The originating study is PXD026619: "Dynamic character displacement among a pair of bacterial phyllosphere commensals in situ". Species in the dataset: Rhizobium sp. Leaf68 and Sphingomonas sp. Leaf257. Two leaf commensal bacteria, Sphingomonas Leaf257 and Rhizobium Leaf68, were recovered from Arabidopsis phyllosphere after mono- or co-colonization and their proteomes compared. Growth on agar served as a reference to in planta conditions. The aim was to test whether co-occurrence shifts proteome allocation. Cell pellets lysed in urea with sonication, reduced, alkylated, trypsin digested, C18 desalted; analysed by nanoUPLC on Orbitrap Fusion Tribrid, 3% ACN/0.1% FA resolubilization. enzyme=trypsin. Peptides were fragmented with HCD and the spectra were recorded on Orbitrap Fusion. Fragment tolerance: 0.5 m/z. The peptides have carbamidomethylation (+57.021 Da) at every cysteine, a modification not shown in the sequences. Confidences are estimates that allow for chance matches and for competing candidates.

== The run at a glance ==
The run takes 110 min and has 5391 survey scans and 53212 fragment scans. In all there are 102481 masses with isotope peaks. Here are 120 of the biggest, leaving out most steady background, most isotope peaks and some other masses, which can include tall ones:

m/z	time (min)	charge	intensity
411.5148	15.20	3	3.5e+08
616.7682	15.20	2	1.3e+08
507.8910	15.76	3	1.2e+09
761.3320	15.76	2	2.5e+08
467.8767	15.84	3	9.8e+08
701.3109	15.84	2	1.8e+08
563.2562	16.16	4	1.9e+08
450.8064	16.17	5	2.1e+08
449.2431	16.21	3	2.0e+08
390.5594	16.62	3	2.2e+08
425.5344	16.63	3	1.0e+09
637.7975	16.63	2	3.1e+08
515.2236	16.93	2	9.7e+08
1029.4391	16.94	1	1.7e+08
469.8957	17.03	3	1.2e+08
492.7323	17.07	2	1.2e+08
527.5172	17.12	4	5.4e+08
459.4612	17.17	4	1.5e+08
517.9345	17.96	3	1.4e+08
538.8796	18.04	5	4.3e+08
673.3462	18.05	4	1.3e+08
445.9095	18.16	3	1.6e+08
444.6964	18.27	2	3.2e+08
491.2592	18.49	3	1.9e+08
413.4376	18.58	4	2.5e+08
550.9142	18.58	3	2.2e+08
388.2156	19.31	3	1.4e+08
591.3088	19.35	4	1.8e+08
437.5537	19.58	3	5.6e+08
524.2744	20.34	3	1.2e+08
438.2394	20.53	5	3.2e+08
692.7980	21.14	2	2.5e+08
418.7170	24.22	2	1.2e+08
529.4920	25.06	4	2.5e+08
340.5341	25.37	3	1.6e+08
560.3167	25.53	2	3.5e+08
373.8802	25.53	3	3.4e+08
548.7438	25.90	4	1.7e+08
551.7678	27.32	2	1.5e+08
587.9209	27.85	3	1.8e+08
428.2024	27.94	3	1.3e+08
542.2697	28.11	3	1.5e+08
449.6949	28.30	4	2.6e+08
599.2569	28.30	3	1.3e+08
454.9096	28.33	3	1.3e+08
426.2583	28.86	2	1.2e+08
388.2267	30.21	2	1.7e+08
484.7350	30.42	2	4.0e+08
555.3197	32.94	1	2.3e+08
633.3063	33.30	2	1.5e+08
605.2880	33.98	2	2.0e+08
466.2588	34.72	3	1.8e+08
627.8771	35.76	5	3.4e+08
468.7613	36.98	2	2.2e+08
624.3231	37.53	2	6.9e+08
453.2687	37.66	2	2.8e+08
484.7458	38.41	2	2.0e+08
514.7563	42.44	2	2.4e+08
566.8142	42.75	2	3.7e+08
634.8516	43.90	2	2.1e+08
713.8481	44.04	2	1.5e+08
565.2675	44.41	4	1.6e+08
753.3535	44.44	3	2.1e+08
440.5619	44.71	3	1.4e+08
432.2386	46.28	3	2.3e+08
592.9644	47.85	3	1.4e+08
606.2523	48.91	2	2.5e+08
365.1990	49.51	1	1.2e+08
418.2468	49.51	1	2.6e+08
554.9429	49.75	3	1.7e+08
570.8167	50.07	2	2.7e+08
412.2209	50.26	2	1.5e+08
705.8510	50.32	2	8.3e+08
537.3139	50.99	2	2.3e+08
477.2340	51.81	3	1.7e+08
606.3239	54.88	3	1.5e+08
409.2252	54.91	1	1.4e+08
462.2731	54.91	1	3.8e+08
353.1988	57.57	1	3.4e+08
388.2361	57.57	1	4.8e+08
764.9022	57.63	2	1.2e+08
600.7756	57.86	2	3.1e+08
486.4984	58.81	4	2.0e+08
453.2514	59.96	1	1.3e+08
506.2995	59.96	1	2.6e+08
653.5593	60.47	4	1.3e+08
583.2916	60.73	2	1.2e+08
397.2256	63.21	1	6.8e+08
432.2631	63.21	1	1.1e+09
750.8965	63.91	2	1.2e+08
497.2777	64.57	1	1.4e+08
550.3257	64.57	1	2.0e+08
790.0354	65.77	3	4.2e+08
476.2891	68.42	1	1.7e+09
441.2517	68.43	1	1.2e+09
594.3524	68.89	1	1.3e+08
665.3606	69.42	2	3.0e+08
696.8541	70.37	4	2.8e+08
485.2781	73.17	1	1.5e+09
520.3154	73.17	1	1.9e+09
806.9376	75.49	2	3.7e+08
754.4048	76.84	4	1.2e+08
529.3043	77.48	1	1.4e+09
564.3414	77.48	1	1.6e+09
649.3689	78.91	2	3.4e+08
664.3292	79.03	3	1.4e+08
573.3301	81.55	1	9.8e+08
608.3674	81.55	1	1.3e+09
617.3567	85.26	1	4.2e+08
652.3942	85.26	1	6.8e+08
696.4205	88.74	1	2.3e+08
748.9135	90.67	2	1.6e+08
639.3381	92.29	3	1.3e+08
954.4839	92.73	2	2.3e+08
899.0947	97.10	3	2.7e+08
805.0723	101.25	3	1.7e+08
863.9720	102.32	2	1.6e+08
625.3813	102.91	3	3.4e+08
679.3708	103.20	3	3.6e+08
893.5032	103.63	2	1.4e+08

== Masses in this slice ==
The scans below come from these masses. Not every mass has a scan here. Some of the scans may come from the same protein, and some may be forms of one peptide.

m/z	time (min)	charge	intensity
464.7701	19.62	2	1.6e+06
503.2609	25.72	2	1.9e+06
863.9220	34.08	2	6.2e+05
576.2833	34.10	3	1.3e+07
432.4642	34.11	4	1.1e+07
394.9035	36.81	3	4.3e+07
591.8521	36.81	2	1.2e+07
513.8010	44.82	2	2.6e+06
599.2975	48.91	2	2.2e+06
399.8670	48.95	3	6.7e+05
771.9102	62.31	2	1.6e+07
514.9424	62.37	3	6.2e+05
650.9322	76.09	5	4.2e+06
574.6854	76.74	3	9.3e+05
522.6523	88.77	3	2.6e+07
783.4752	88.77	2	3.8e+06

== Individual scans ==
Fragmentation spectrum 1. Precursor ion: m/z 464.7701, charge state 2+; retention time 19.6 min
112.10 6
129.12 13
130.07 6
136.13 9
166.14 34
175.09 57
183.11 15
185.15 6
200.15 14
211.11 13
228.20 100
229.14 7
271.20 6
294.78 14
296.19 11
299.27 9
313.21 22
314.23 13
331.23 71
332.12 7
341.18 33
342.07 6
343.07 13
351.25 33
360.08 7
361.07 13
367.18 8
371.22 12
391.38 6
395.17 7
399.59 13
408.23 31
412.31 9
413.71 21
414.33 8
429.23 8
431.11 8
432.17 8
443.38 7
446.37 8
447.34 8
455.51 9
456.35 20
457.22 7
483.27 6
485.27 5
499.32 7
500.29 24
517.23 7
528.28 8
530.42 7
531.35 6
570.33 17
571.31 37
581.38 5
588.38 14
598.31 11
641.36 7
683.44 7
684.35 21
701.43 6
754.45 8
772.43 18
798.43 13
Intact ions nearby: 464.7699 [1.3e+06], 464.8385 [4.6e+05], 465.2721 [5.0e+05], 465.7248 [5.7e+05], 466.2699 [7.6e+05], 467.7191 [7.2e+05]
Likeliest peptide: LNIAADRR, almost certain, 99%
From: Small ribosomal subunit protein uS13 (rpsM, A0A7Y7QVQ8, Sphingomonas sanguinis)
Peaks accounted for: y1 (175.09), a2 (200.15), b2-NH3 (211.11), b2 (228.20), y5 2+ (294.78), a3 or y2-H2O (313.21), y2 (331.23), b3 (341.18), y6 2+ (351.25), b4-NH3 (395.17), y7 2+ (408.23), b4 (412.31), y3-NH3 (429.23), y3 (446.37), b5 (483.27), y4-H2O (499.32), y4-NH3 (500.29), y4 (517.23), y5-H2O or a6 (570.33), y5-NH3 (571.31), b6-NH3 (581.38), y5 (588.38), b6 (598.31), y6-H2O (683.44), y6-NH3 (684.35), y6 (701.43), b7 (754.45), y7-NH3 (798.43)

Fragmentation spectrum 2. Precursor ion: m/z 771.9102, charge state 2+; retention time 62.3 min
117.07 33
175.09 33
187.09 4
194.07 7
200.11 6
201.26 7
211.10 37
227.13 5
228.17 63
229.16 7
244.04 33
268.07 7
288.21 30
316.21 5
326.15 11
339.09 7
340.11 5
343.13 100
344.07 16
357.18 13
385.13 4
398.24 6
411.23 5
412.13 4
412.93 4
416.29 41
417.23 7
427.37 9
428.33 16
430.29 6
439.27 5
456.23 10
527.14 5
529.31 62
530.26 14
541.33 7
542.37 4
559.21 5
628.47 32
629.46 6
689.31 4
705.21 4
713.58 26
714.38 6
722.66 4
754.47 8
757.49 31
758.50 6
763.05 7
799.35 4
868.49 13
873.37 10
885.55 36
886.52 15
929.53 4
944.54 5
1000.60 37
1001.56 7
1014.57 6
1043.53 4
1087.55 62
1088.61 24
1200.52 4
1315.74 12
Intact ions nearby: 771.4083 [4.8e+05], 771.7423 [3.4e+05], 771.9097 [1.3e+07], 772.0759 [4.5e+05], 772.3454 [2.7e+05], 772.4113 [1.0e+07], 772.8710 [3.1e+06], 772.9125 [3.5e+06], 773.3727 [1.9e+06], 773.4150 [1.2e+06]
Likeliest peptide: VQDLSDQEVLQIR, almost certain, 99%
From: Small ribosomal subunit protein uS13 (rpsM, A0A7Y7QVQ8, Sphingomonas sanguinis)
Peaks accounted for: y1 (175.09), a2 (200.11), b2-NH3 (211.10), b2 (228.17), y2 (288.21), b3-NH3 (326.15), b3 (343.13), y3-H2O (398.24), y3 (416.29), y3 isotope (417.23), a4 (428.33), b4-NH3 (439.27), b4 (456.23), y4 (529.31), y4 isotope (530.26), y5 (628.47), y5 isotope (629.46), y12-H2O 2+ (713.58), y6 (757.49), y6 isotope (758.50), precursor-H2O 2+ (763.05), y7-NH3 (868.49), y7 (885.55), y7 isotope (886.52), y8 (1000.60), y8 isotope (1001.56), b9 (1014.57), y9 (1087.55), y9 isotope (1088.61), y11 (1315.74)

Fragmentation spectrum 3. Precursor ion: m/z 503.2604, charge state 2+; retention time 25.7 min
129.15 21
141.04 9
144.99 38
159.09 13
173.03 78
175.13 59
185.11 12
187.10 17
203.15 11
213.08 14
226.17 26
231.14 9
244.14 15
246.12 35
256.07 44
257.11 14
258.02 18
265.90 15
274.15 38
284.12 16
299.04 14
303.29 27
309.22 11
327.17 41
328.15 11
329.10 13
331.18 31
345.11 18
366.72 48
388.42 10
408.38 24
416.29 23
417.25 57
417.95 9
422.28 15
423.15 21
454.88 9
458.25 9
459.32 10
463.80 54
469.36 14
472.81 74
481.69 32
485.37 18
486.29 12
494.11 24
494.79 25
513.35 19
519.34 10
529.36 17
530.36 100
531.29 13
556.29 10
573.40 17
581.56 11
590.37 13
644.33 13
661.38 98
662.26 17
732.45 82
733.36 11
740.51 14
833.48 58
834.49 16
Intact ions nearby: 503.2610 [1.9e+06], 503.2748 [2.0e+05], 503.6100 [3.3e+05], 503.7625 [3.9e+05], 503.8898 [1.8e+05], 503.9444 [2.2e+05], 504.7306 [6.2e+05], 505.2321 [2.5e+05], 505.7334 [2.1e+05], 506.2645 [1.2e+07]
Likeliest peptide: [+43.0058]-ETAMNIKR, highly likely, 90%
From: Small ribosomal subunit protein uS13 (rpsM, A0A7Y7QVQ8, Sphingomonas sanguinis)
Peaks accounted for: a1 (144.99), b1 (173.03), y1 (175.13), a2 (246.12), b2-H2O (256.07), y4 2+ (265.90), b2 (274.15), y2 (303.29), b3-H2O (327.17), y5 2+ (331.18), b3 (345.11), y6 2+ (366.72), y3 (416.29), y7 2+ (417.25), b4-H2O (458.25), y4-NH3 (513.35), y4 (530.36), y4 isotope (531.29), b5 (590.37), y5-NH3 (644.33), y5 (661.38), y5 isotope (662.26), y6 (732.45), y6 isotope (733.36), y7 (833.48), y7 isotope (834.49)

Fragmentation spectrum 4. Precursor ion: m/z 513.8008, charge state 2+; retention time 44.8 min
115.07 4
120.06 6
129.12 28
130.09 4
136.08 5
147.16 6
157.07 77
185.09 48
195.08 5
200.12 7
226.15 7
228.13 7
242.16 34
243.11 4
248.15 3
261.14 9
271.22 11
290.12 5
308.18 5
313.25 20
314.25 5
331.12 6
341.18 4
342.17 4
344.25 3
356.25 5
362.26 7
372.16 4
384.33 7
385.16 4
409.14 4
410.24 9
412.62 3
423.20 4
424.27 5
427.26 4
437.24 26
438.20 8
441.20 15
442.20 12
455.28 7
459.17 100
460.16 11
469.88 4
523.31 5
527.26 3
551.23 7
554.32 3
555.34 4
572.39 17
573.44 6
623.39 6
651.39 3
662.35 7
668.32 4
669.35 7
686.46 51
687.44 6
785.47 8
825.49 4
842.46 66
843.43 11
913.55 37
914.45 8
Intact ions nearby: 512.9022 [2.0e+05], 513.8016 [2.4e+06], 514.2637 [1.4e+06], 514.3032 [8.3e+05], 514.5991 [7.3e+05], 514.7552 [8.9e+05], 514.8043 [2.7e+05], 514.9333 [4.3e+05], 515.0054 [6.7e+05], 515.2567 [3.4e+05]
Likeliest peptide: IAGVNLPTNK, more likely than not, 70%; alternatively IAGVNIPTNK, less likely, 25%
Leucine and isoleucine cannot be told apart here.
From: Small ribosomal subunit protein uS13 (rpsM, A0A7Y7QVQ8, Sphingomonas sanguinis)
Peaks accounted for (top candidate): y1-H2O (129.12), y1 (147.16), a2 (157.07), b2 (185.09), b3 (242.16), y2 (261.14), a4 (313.25), b4 (341.18), y3 (362.26), a5 (427.26), b5-H2O (437.24), y4-H2O (441.20), b5 (455.28), y4 (459.17), y4 isotope (460.16), y5-H2O (554.32), y5-NH3 (555.34), y5 (572.39), y5 isotope (573.44), y6-H2O (668.32), y6-NH3 (669.35), y6 (686.46), y6 isotope (687.44), y7 (785.47), y8-NH3 (825.49), y8 (842.46), y8 isotope (843.43), y9 (913.55), y9 isotope (914.45)

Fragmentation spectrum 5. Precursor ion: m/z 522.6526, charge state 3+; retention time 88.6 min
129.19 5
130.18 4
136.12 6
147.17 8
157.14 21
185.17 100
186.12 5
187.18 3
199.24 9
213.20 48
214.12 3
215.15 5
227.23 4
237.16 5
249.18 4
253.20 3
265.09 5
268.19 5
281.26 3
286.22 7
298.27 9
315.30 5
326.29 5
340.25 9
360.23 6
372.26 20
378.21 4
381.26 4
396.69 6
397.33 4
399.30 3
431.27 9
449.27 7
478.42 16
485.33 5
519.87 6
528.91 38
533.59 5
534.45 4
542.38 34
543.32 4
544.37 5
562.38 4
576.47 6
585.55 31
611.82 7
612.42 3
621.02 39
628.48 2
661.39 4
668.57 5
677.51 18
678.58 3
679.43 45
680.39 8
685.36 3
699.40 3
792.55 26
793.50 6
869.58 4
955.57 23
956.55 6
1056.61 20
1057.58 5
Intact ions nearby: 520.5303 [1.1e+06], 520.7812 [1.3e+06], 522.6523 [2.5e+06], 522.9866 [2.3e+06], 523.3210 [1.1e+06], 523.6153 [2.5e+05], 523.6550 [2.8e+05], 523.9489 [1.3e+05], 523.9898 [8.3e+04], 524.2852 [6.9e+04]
Likeliest peptide: VLIALTYIHGIGPAK, almost certain, 99%
From: Small ribosomal subunit protein uS13 (rpsM, A0A7Y7QVQ8, Sphingomonas sanguinis)
Peaks accounted for: Imm-Y (136.12), y1 (147.17), a2 (185.17), b4 2+ (199.24), b2 (213.20), a3 (298.27), y3 (315.30), b3 (326.29), y7 2+ (340.25), y4 (372.26), y8 2+ (396.69), b4 (397.33), y9 2+ (478.42), y5 (485.33), y10 2+ (528.91), y6 (542.38), y6 isotope (543.32), y11 2+ (585.55), y12 2+ (621.02), y13 2+ (677.51), y7 (679.43), y7 isotope (680.39), y8 (792.55), y8 isotope (793.50), b8-H2O (869.58), y9 (955.57), y9 isotope (956.55), y10 (1056.61), y10 isotope (1057.58)

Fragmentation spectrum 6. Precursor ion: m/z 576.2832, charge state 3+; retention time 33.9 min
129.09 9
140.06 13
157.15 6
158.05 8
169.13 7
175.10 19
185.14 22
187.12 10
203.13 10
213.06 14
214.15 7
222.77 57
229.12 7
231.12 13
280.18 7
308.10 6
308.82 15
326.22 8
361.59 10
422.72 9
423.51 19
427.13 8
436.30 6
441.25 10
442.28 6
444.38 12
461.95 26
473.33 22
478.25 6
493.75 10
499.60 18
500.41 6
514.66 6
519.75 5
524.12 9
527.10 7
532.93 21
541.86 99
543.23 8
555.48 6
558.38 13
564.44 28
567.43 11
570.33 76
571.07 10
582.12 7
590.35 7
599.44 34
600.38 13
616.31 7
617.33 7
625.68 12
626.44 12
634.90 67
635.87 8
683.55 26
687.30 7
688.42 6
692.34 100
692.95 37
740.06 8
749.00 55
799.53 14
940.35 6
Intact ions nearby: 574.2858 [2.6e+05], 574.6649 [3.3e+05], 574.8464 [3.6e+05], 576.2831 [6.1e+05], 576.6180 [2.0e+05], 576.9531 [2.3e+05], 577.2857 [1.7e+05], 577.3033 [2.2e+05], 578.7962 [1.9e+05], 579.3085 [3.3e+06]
Likeliest peptide: ETIDADHTVEGDLRR, almost certain, 99%
From: Small ribosomal subunit protein uS13 (rpsM, A0A7Y7QVQ8, Sphingomonas sanguinis)
Peaks accounted for: y1-H2O (157.15), y1-NH3 (158.05), y1 (175.10), a2 (203.13), b2-H2O (213.06), y3 2+ (222.77), b2 (231.12), y4 2+ (280.18), y5 2+ (308.82), b3-H2O (326.22), y9 3+ (361.59), y7 2+ (422.72), b4-H2O (441.25), y3 (444.38), y12 3+ (461.95), y8 2+ (473.33), y9 2+ (541.86), precursor-H2O 3+ (570.33), y10-H2O 2+ (590.35), y10 2+ (599.44), y5 (616.31), y11 2+ (634.90), y12-H2O 2+ (683.55), y12 2+ (692.34), y13-H2O 2+ (740.06), y13 2+ (749.00), y14 2+ (799.53)

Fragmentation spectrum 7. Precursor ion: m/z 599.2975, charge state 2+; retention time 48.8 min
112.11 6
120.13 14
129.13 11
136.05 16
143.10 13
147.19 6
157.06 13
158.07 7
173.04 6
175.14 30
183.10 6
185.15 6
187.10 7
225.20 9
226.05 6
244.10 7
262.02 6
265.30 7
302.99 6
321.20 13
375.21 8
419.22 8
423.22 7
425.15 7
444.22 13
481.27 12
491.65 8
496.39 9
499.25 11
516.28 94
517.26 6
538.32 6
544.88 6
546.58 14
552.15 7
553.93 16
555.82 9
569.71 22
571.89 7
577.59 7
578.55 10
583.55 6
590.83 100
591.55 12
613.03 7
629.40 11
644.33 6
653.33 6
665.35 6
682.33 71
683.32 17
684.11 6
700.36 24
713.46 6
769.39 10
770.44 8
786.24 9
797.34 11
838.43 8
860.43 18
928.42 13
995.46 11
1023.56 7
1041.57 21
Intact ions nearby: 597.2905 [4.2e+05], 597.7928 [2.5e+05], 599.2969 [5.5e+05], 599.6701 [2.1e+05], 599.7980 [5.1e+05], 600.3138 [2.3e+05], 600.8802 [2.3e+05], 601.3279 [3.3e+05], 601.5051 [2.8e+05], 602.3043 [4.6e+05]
Likeliest peptide: RLMDLACYR, almost certain, 99%
From: Small ribosomal subunit protein uS13 (rpsM, A0A7Y7QVQ8, Sphingomonas sanguinis)
Peaks accounted for: a1 (129.13), Imm-Y (136.05), y1-H2O (157.06), y1 (175.14), y2-NH3 (321.20), y3-NH3 (481.27), b4-NH3 (499.25), b4 (516.28), b4 isotope (517.26), y4-NH3 (552.15), b5 (629.40), y5-NH3 (665.35), y5 (682.33), y5 isotope (683.32), b6 (700.36), y6 (797.34), b7 (860.43), y7 (928.42), a8 (995.46), y8 (1041.57)

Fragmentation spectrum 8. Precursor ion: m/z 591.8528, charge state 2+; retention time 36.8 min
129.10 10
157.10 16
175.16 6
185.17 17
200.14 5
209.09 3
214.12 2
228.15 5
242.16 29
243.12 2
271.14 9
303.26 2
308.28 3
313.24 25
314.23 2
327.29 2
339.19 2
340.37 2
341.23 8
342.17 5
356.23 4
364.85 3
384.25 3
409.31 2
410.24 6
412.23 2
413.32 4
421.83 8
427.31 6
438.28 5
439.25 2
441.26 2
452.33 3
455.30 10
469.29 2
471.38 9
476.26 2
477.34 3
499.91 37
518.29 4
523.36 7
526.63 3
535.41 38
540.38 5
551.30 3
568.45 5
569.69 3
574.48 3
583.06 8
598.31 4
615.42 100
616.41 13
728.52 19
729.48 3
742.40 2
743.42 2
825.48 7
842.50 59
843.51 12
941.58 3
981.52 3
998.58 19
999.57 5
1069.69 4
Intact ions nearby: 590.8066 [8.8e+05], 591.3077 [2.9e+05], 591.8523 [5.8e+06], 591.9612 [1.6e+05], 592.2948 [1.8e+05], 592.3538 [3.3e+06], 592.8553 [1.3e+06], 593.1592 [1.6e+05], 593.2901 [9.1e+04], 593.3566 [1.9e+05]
Likeliest peptide: IAGVNLPTNKR, more likely than not, 70%; alternatively IAGVNIPTNKR, less likely, 25%
Leucine and isoleucine cannot be told apart here.
From: Small ribosomal subunit protein uS13 (rpsM, A0A7Y7QVQ8, Sphingomonas sanguinis)
Peaks accounted for (top candidate): y1-H2O or a2 (157.10), y1 (175.16), b2 (185.17), a3 (214.12), b3 (242.16), y2 (303.26), y5 2+ (308.28), a4 (313.24), b4 (341.23), y6 2+ (364.85), y7 2+ (421.83), a5 (427.31), b5-NH3 (438.28), b5 (455.30), y8 2+ (471.38), y9 2+ (499.91), y4 (518.29), y10 2+ (535.41), a6 (540.38), b6-NH3 (551.30), b6 (568.45), precursor-H2O 2+ (583.06), y5-NH3 (598.31), y5 (615.42), y5 isotope (616.41), y6 (728.52), y6 isotope (729.48), y7-NH3 (825.48), y7 (842.50), y7 isotope (843.51), y8 (941.58), y9-NH3 (981.52), y9 (998.58), y9 isotope (999.57), y10 (1069.69)

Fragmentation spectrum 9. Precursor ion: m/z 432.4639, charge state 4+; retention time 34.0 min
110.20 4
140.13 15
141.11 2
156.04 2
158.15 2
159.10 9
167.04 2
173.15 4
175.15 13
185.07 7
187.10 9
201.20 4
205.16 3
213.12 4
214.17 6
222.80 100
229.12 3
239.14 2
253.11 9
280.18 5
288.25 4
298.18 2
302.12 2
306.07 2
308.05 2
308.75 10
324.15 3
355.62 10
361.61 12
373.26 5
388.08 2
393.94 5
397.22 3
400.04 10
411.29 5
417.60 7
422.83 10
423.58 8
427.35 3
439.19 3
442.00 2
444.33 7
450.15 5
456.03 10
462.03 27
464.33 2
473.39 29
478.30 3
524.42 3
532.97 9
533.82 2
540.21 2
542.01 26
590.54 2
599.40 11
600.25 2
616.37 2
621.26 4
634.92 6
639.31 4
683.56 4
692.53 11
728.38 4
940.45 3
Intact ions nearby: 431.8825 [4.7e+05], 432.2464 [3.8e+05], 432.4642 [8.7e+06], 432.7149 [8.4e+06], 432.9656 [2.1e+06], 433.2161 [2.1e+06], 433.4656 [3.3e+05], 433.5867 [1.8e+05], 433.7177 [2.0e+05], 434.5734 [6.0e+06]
Same neutral mass as scan 6, in a different charge state and at about the same time. Shared peaks include that scan's y5 2+, y7 2+, y8 2+, y9 2+, y9 3+, y11 2+, y12 2+ and y12 3+.
Likeliest peptide: ETIDADHTVEGDLRR, almost certain, 99%
From: Small ribosomal subunit protein uS13 (rpsM, A0A7Y7QVQ8, Sphingomonas sanguinis)
Peaks accounted for: Imm-H (110.20), y1 (175.15), b2-H2O (213.12), y3 2+ (222.80), y5 2+ (308.75), y9 3+ (361.61), y10 3+ (400.04), y7 2+ (422.83), y11 3+ (423.58), y3 (444.33), y12 3+ (462.03), y8 2+ (473.39), y9-H2O 2+ (532.97), y9 2+ (542.01), y10 2+ or y5-NH3 (599.40), y5 (616.37), y11 2+ (634.92), y12 2+ (692.53), y6-NH3 (728.38)

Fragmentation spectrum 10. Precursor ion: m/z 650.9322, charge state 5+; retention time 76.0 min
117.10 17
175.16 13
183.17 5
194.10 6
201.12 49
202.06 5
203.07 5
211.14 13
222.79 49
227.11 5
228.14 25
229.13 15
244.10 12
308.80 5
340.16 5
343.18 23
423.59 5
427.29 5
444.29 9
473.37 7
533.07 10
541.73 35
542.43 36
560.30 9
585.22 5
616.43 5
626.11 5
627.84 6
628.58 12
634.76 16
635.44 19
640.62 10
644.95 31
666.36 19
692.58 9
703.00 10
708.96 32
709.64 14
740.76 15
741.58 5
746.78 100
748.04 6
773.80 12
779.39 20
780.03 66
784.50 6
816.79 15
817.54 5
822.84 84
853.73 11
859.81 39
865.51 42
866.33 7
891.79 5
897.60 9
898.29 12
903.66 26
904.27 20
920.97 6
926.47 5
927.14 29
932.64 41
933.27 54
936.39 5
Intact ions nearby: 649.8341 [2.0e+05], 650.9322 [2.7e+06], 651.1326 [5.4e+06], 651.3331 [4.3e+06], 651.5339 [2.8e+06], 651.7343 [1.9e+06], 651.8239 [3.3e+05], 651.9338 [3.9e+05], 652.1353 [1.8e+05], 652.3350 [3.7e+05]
Compared with scan 6, this peptide measures about 1523.80 Da heavier. Recurring here: scan 6's y3, y3 2+, y5, y5 2+, y8 2+, y9 2+, y11 2+ and y12 2+.
Likeliest peptide: VQDLSDQEVLQIRETIDADHTVEGDLRR, almost certain, 99%
From: Small ribosomal subunit protein uS13 (rpsM, A0A7Y7QVQ8, Sphingomonas sanguinis)
Peaks accounted for: y1 (175.16), b2-NH3 (211.14), y3 2+ (222.79), b2 (228.14), y5 2+ (308.80), b3 (343.18), y3-NH3 (427.29), y3 (444.29), y8 2+ (473.37), y9 2+ (541.73), y5 (616.43), y16 3+ or b11 2+ (628.58), y11 2+ (634.76), y17 3+ (666.36), y12 2+ (692.58), y18 3+ (708.96), y19 3+ (746.78), y21 3+ (822.84), y22 3+ (865.51), b8-NH3 or b24 3+ (898.29), y23 3+ (903.66), y24 3+ (932.64)

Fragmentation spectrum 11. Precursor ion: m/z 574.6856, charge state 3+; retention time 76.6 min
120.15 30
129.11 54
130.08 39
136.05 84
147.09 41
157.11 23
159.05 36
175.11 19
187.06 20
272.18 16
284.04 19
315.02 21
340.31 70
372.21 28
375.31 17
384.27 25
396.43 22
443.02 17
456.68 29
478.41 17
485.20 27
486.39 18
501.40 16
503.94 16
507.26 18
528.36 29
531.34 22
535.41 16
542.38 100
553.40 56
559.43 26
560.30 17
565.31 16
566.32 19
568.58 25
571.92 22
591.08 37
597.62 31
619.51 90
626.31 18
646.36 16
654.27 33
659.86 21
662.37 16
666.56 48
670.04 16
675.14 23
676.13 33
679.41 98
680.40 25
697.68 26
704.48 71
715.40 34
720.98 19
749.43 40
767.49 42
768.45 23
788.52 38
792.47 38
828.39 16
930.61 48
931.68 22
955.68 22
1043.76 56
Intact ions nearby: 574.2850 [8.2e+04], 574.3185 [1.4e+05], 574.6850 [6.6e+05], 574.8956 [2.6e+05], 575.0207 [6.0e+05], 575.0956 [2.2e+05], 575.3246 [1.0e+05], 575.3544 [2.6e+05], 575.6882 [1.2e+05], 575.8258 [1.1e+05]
Against scan 5, this peptide measures about 156.10 Da heavier. The peaks in common include that scan's y4, y5, y6, y7, y7 2+, y8, y9 and y9 2+. Moved by the same mass: that scan's b4 to 553.40 (b5 here).
Likeliest peptide: RVLIALTYIHGIGPAK, almost certain, 99%
From: Small ribosomal subunit protein uS13 (rpsM, A0A7Y7QVQ8, Sphingomonas sanguinis)
Peaks accounted for: a1 or y1-H2O (129.11), Imm-Y (136.05), y1 (147.09), y7 2+ (340.31), y4 (372.21), b7 2+ (384.27), y9 2+ (478.41), y5 (485.20), b5-H2O (535.41), y6 (542.38), b5 (553.40), b10 2+ (591.08), b11 2+ (619.51), y7-NH3 (662.37), b6 (666.56), b12 2+ (676.13), y7 (679.41), y7 isotope (680.40), b13 2+ (704.48), b7 (767.49), b7 isotope (768.45), b15 2+ (788.52), y8 (792.47), b8 (930.61), b8 isotope (931.68), y9 (955.68), b9 (1043.76)

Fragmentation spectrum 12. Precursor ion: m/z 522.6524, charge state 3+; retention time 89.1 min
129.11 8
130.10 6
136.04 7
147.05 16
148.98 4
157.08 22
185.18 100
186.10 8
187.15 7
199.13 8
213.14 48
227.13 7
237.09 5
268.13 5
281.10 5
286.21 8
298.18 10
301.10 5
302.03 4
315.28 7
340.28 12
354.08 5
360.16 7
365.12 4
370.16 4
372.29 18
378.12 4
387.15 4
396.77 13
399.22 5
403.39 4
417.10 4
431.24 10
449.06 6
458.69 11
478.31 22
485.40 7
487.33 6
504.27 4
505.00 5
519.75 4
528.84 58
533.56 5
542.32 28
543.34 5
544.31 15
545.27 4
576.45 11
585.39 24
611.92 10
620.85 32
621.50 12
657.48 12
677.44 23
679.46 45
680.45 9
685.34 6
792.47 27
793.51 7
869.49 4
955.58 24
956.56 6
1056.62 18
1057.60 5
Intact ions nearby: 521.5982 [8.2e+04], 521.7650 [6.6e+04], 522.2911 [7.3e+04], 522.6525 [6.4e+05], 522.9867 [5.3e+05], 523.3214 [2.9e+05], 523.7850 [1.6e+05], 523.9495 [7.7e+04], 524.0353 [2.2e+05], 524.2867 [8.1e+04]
Same precursor as scan 5 and at about the same time. Recurring here: that scan's y8 2+, y9, y9 2+, y10, y10 2+, y11 2+, y12 2+ and y13 2+.
Likeliest peptide: VLIALTYIHGIGPAK, almost certain, 99%
From: Small ribosomal subunit protein uS13 (rpsM, A0A7Y7QVQ8, Sphingomonas sanguinis)
Peaks accounted for: y1-H2O (129.11), Imm-Y (136.04), y1 (147.05), a2 (185.18), b2 (213.14), y3-NH3 or a3 (298.18), y3 (315.28), y7 2+ (340.28), y4 (372.29), y8 2+ (396.77), y9 2+ (478.31), y5 (485.40), y10 2+ (528.84), y6 (542.32), y6 isotope (543.34), y11-H2O 2+ (576.45), y11 2+ (585.39), y12-H2O 2+ (611.92), y12 2+ (620.85), y13 2+ (677.44), y7 (679.46), y7 isotope (680.45), y8 (792.47), y8 isotope (793.51), y9 (955.58), y9 isotope (956.56), y10 (1056.62), y10 isotope (1057.60)

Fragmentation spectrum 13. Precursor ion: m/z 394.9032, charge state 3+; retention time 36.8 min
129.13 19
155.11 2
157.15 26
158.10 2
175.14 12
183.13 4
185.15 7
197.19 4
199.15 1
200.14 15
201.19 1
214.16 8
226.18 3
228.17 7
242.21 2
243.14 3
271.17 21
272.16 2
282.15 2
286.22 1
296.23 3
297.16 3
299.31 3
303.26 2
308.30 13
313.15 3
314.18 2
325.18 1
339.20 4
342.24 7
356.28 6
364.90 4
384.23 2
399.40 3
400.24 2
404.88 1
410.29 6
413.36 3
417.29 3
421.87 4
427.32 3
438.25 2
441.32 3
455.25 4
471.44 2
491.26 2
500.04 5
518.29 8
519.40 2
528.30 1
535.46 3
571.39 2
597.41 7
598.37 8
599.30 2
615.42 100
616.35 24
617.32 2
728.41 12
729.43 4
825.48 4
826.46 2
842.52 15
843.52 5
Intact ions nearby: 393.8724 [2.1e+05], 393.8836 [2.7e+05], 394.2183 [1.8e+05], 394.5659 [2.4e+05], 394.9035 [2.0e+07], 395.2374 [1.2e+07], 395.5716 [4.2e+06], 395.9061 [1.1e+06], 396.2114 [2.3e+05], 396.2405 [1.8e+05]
Likeliest peptide: IAGVNLPTNKR, more likely than not, 70%; alternatively IAGVNIPTNKR, less likely, 25%
Leucine and isoleucine cannot be told apart here.
From: Small ribosomal subunit protein uS13 (rpsM, A0A7Y7QVQ8, Sphingomonas sanguinis)
Peaks accounted for (top candidate): a2 or y1-H2O (157.15), y1 (175.14), b2 (185.15), a3 (214.16), b5 2+ (228.17), b3 (242.21), y2 (303.26), y5 2+ (308.30), y6 2+ (364.90), y3 (417.29), y7 2+ (421.87), b5 (455.25), y9 2+ (500.04), y4 (518.29), y4 isotope (519.40), y10 2+ (535.46), y5-H2O (597.41), y5-NH3 (598.37), y5-NH3 isotope (599.30), y5 (615.42), y5 isotope (616.35), y6 (728.41), y6 isotope (729.43), y7-NH3 (825.48), y7-NH3 isotope (826.46), y7 (842.52), y7 isotope (843.52)

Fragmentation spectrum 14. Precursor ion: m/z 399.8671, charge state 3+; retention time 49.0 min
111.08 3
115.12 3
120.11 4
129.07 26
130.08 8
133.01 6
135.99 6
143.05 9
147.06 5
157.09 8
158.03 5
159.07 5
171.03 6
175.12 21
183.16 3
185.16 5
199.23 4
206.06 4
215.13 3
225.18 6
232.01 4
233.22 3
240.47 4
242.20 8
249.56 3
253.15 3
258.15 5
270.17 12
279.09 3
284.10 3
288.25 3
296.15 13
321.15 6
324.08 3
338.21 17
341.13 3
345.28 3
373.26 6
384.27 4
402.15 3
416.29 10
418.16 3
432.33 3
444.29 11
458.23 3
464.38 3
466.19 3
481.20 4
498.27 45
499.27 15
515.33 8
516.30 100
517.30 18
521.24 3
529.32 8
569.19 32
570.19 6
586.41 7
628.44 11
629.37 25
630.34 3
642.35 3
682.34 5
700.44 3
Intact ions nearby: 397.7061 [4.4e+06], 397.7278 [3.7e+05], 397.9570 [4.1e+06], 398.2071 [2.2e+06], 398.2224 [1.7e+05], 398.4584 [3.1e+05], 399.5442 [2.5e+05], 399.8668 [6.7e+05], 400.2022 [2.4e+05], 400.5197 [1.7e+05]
The same neutral mass as scan 7, in a different charge state and at about the same time. The peaks in common include that scan's b4, b5, b6, y1 and y5.
Likeliest peptide: RLMDLACYR, almost certain, 99%
From: Small ribosomal subunit protein uS13 (rpsM, A0A7Y7QVQ8, Sphingomonas sanguinis)
Peaks accounted for: a1 (129.07), y1-H2O (157.09), y1 (175.12), a2 (242.20), b2-NH3 (253.15), b2 (270.17), y2-NH3 (321.15), y2 (338.21), a3 (373.26), b3-NH3 (384.27), y3-NH3 (481.20), y3 (498.27), y3 isotope (499.27), b4 (516.30), b4 isotope (517.30), y8 2+ (521.24), y4 (569.19), y4 isotope (570.19), b5 (629.37), b5 isotope (630.34), y5 (682.34), b6 (700.44)

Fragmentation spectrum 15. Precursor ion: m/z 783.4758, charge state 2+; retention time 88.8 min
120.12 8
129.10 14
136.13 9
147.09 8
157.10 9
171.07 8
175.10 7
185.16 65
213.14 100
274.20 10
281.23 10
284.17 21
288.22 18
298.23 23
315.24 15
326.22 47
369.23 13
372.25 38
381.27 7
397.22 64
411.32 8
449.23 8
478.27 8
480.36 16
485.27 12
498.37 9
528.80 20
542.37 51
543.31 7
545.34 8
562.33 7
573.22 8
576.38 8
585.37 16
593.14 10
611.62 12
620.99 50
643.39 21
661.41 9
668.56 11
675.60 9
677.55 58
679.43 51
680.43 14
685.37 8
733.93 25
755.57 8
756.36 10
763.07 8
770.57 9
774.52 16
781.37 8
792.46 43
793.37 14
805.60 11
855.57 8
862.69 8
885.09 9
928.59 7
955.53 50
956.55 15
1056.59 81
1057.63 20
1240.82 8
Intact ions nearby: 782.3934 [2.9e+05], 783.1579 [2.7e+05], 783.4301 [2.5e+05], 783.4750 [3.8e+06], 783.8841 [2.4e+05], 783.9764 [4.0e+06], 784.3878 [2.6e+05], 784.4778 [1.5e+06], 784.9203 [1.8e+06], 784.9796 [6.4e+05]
Same neutral mass as scan 5, in a different charge state and at about the same time. Shared peaks include that scan's y8, y9, y9 2+, y10, y10 2+, y11 2+, y12 2+ and y13 2+.
Likeliest peptide: VLIALTYIHGIGPAK, almost certain, 99%
From: Small ribosomal subunit protein uS13 (rpsM, A0A7Y7QVQ8, Sphingomonas sanguinis)
Peaks accounted for: y1-H2O (129.10), Imm-Y (136.13), y1 (147.09), a2 (185.16), b2 (213.14), a3 or y3-NH3 (298.23), y3 (315.24), b3 (326.22), a4 (369.23), y4 (372.25), b4 (397.22), y9 2+ (478.27), y5 (485.27), y10 2+ (528.80), y6 (542.37), y6 isotope (543.31), y11 2+ (585.37), y12 2+ (620.99), y7-H2O (661.41), y13-H2O 2+ (668.56), y13 2+ (677.55), y7 (679.43), y7 isotope (680.43), y14 2+ (733.93), y8 (792.46), y8 isotope (793.37), y9 (955.53), y9 isotope (956.55), y10 (1056.59), y10 isotope (1057.63), y12 (1240.82)

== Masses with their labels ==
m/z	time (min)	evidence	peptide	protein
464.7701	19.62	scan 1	LNIAADRR	rpsM
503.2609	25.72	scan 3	[+43.0058]-ETAMNIKR	rpsM
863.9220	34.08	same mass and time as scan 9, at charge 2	ETIDADHTVEGDLRR	rpsM
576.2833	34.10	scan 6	ETIDADHTVEGDLRR	rpsM
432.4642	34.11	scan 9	ETIDADHTVEGDLRR	rpsM
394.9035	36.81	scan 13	IAGVNLPTNKR (I or L uncertain)	rpsM
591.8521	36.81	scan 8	IAGVNLPTNKR (I or L uncertain)	rpsM
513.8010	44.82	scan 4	IAGVNLPTNK (I or L uncertain)	rpsM
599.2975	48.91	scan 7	RLMDLACYR	rpsM
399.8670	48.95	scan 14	RLMDLACYR	rpsM
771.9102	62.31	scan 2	VQDLSDQEVLQIR	rpsM
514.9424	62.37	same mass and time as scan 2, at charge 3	VQDLSDQEVLQIR	rpsM
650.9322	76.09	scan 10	VQDLSDQEVLQIRETIDADHTVEGDLRR	rpsM
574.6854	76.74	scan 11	RVLIALTYIHGIGPAK	rpsM
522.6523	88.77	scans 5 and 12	VLIALTYIHGIGPAK	rpsM
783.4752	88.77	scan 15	VLIALTYIHGIGPAK	rpsM

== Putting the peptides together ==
- Scans 1, 2, 3, 4, 5, 6, 7, 8, 9, 10, 11, 12, 13, 14 and 15: 10 peptides of Small ribosomal subunit protein uS13 (rpsM, A0A7Y7QVQ8, Sphingomonas sanguinis). These scans cover residues 4-29 and 37-88 of its 122 residues.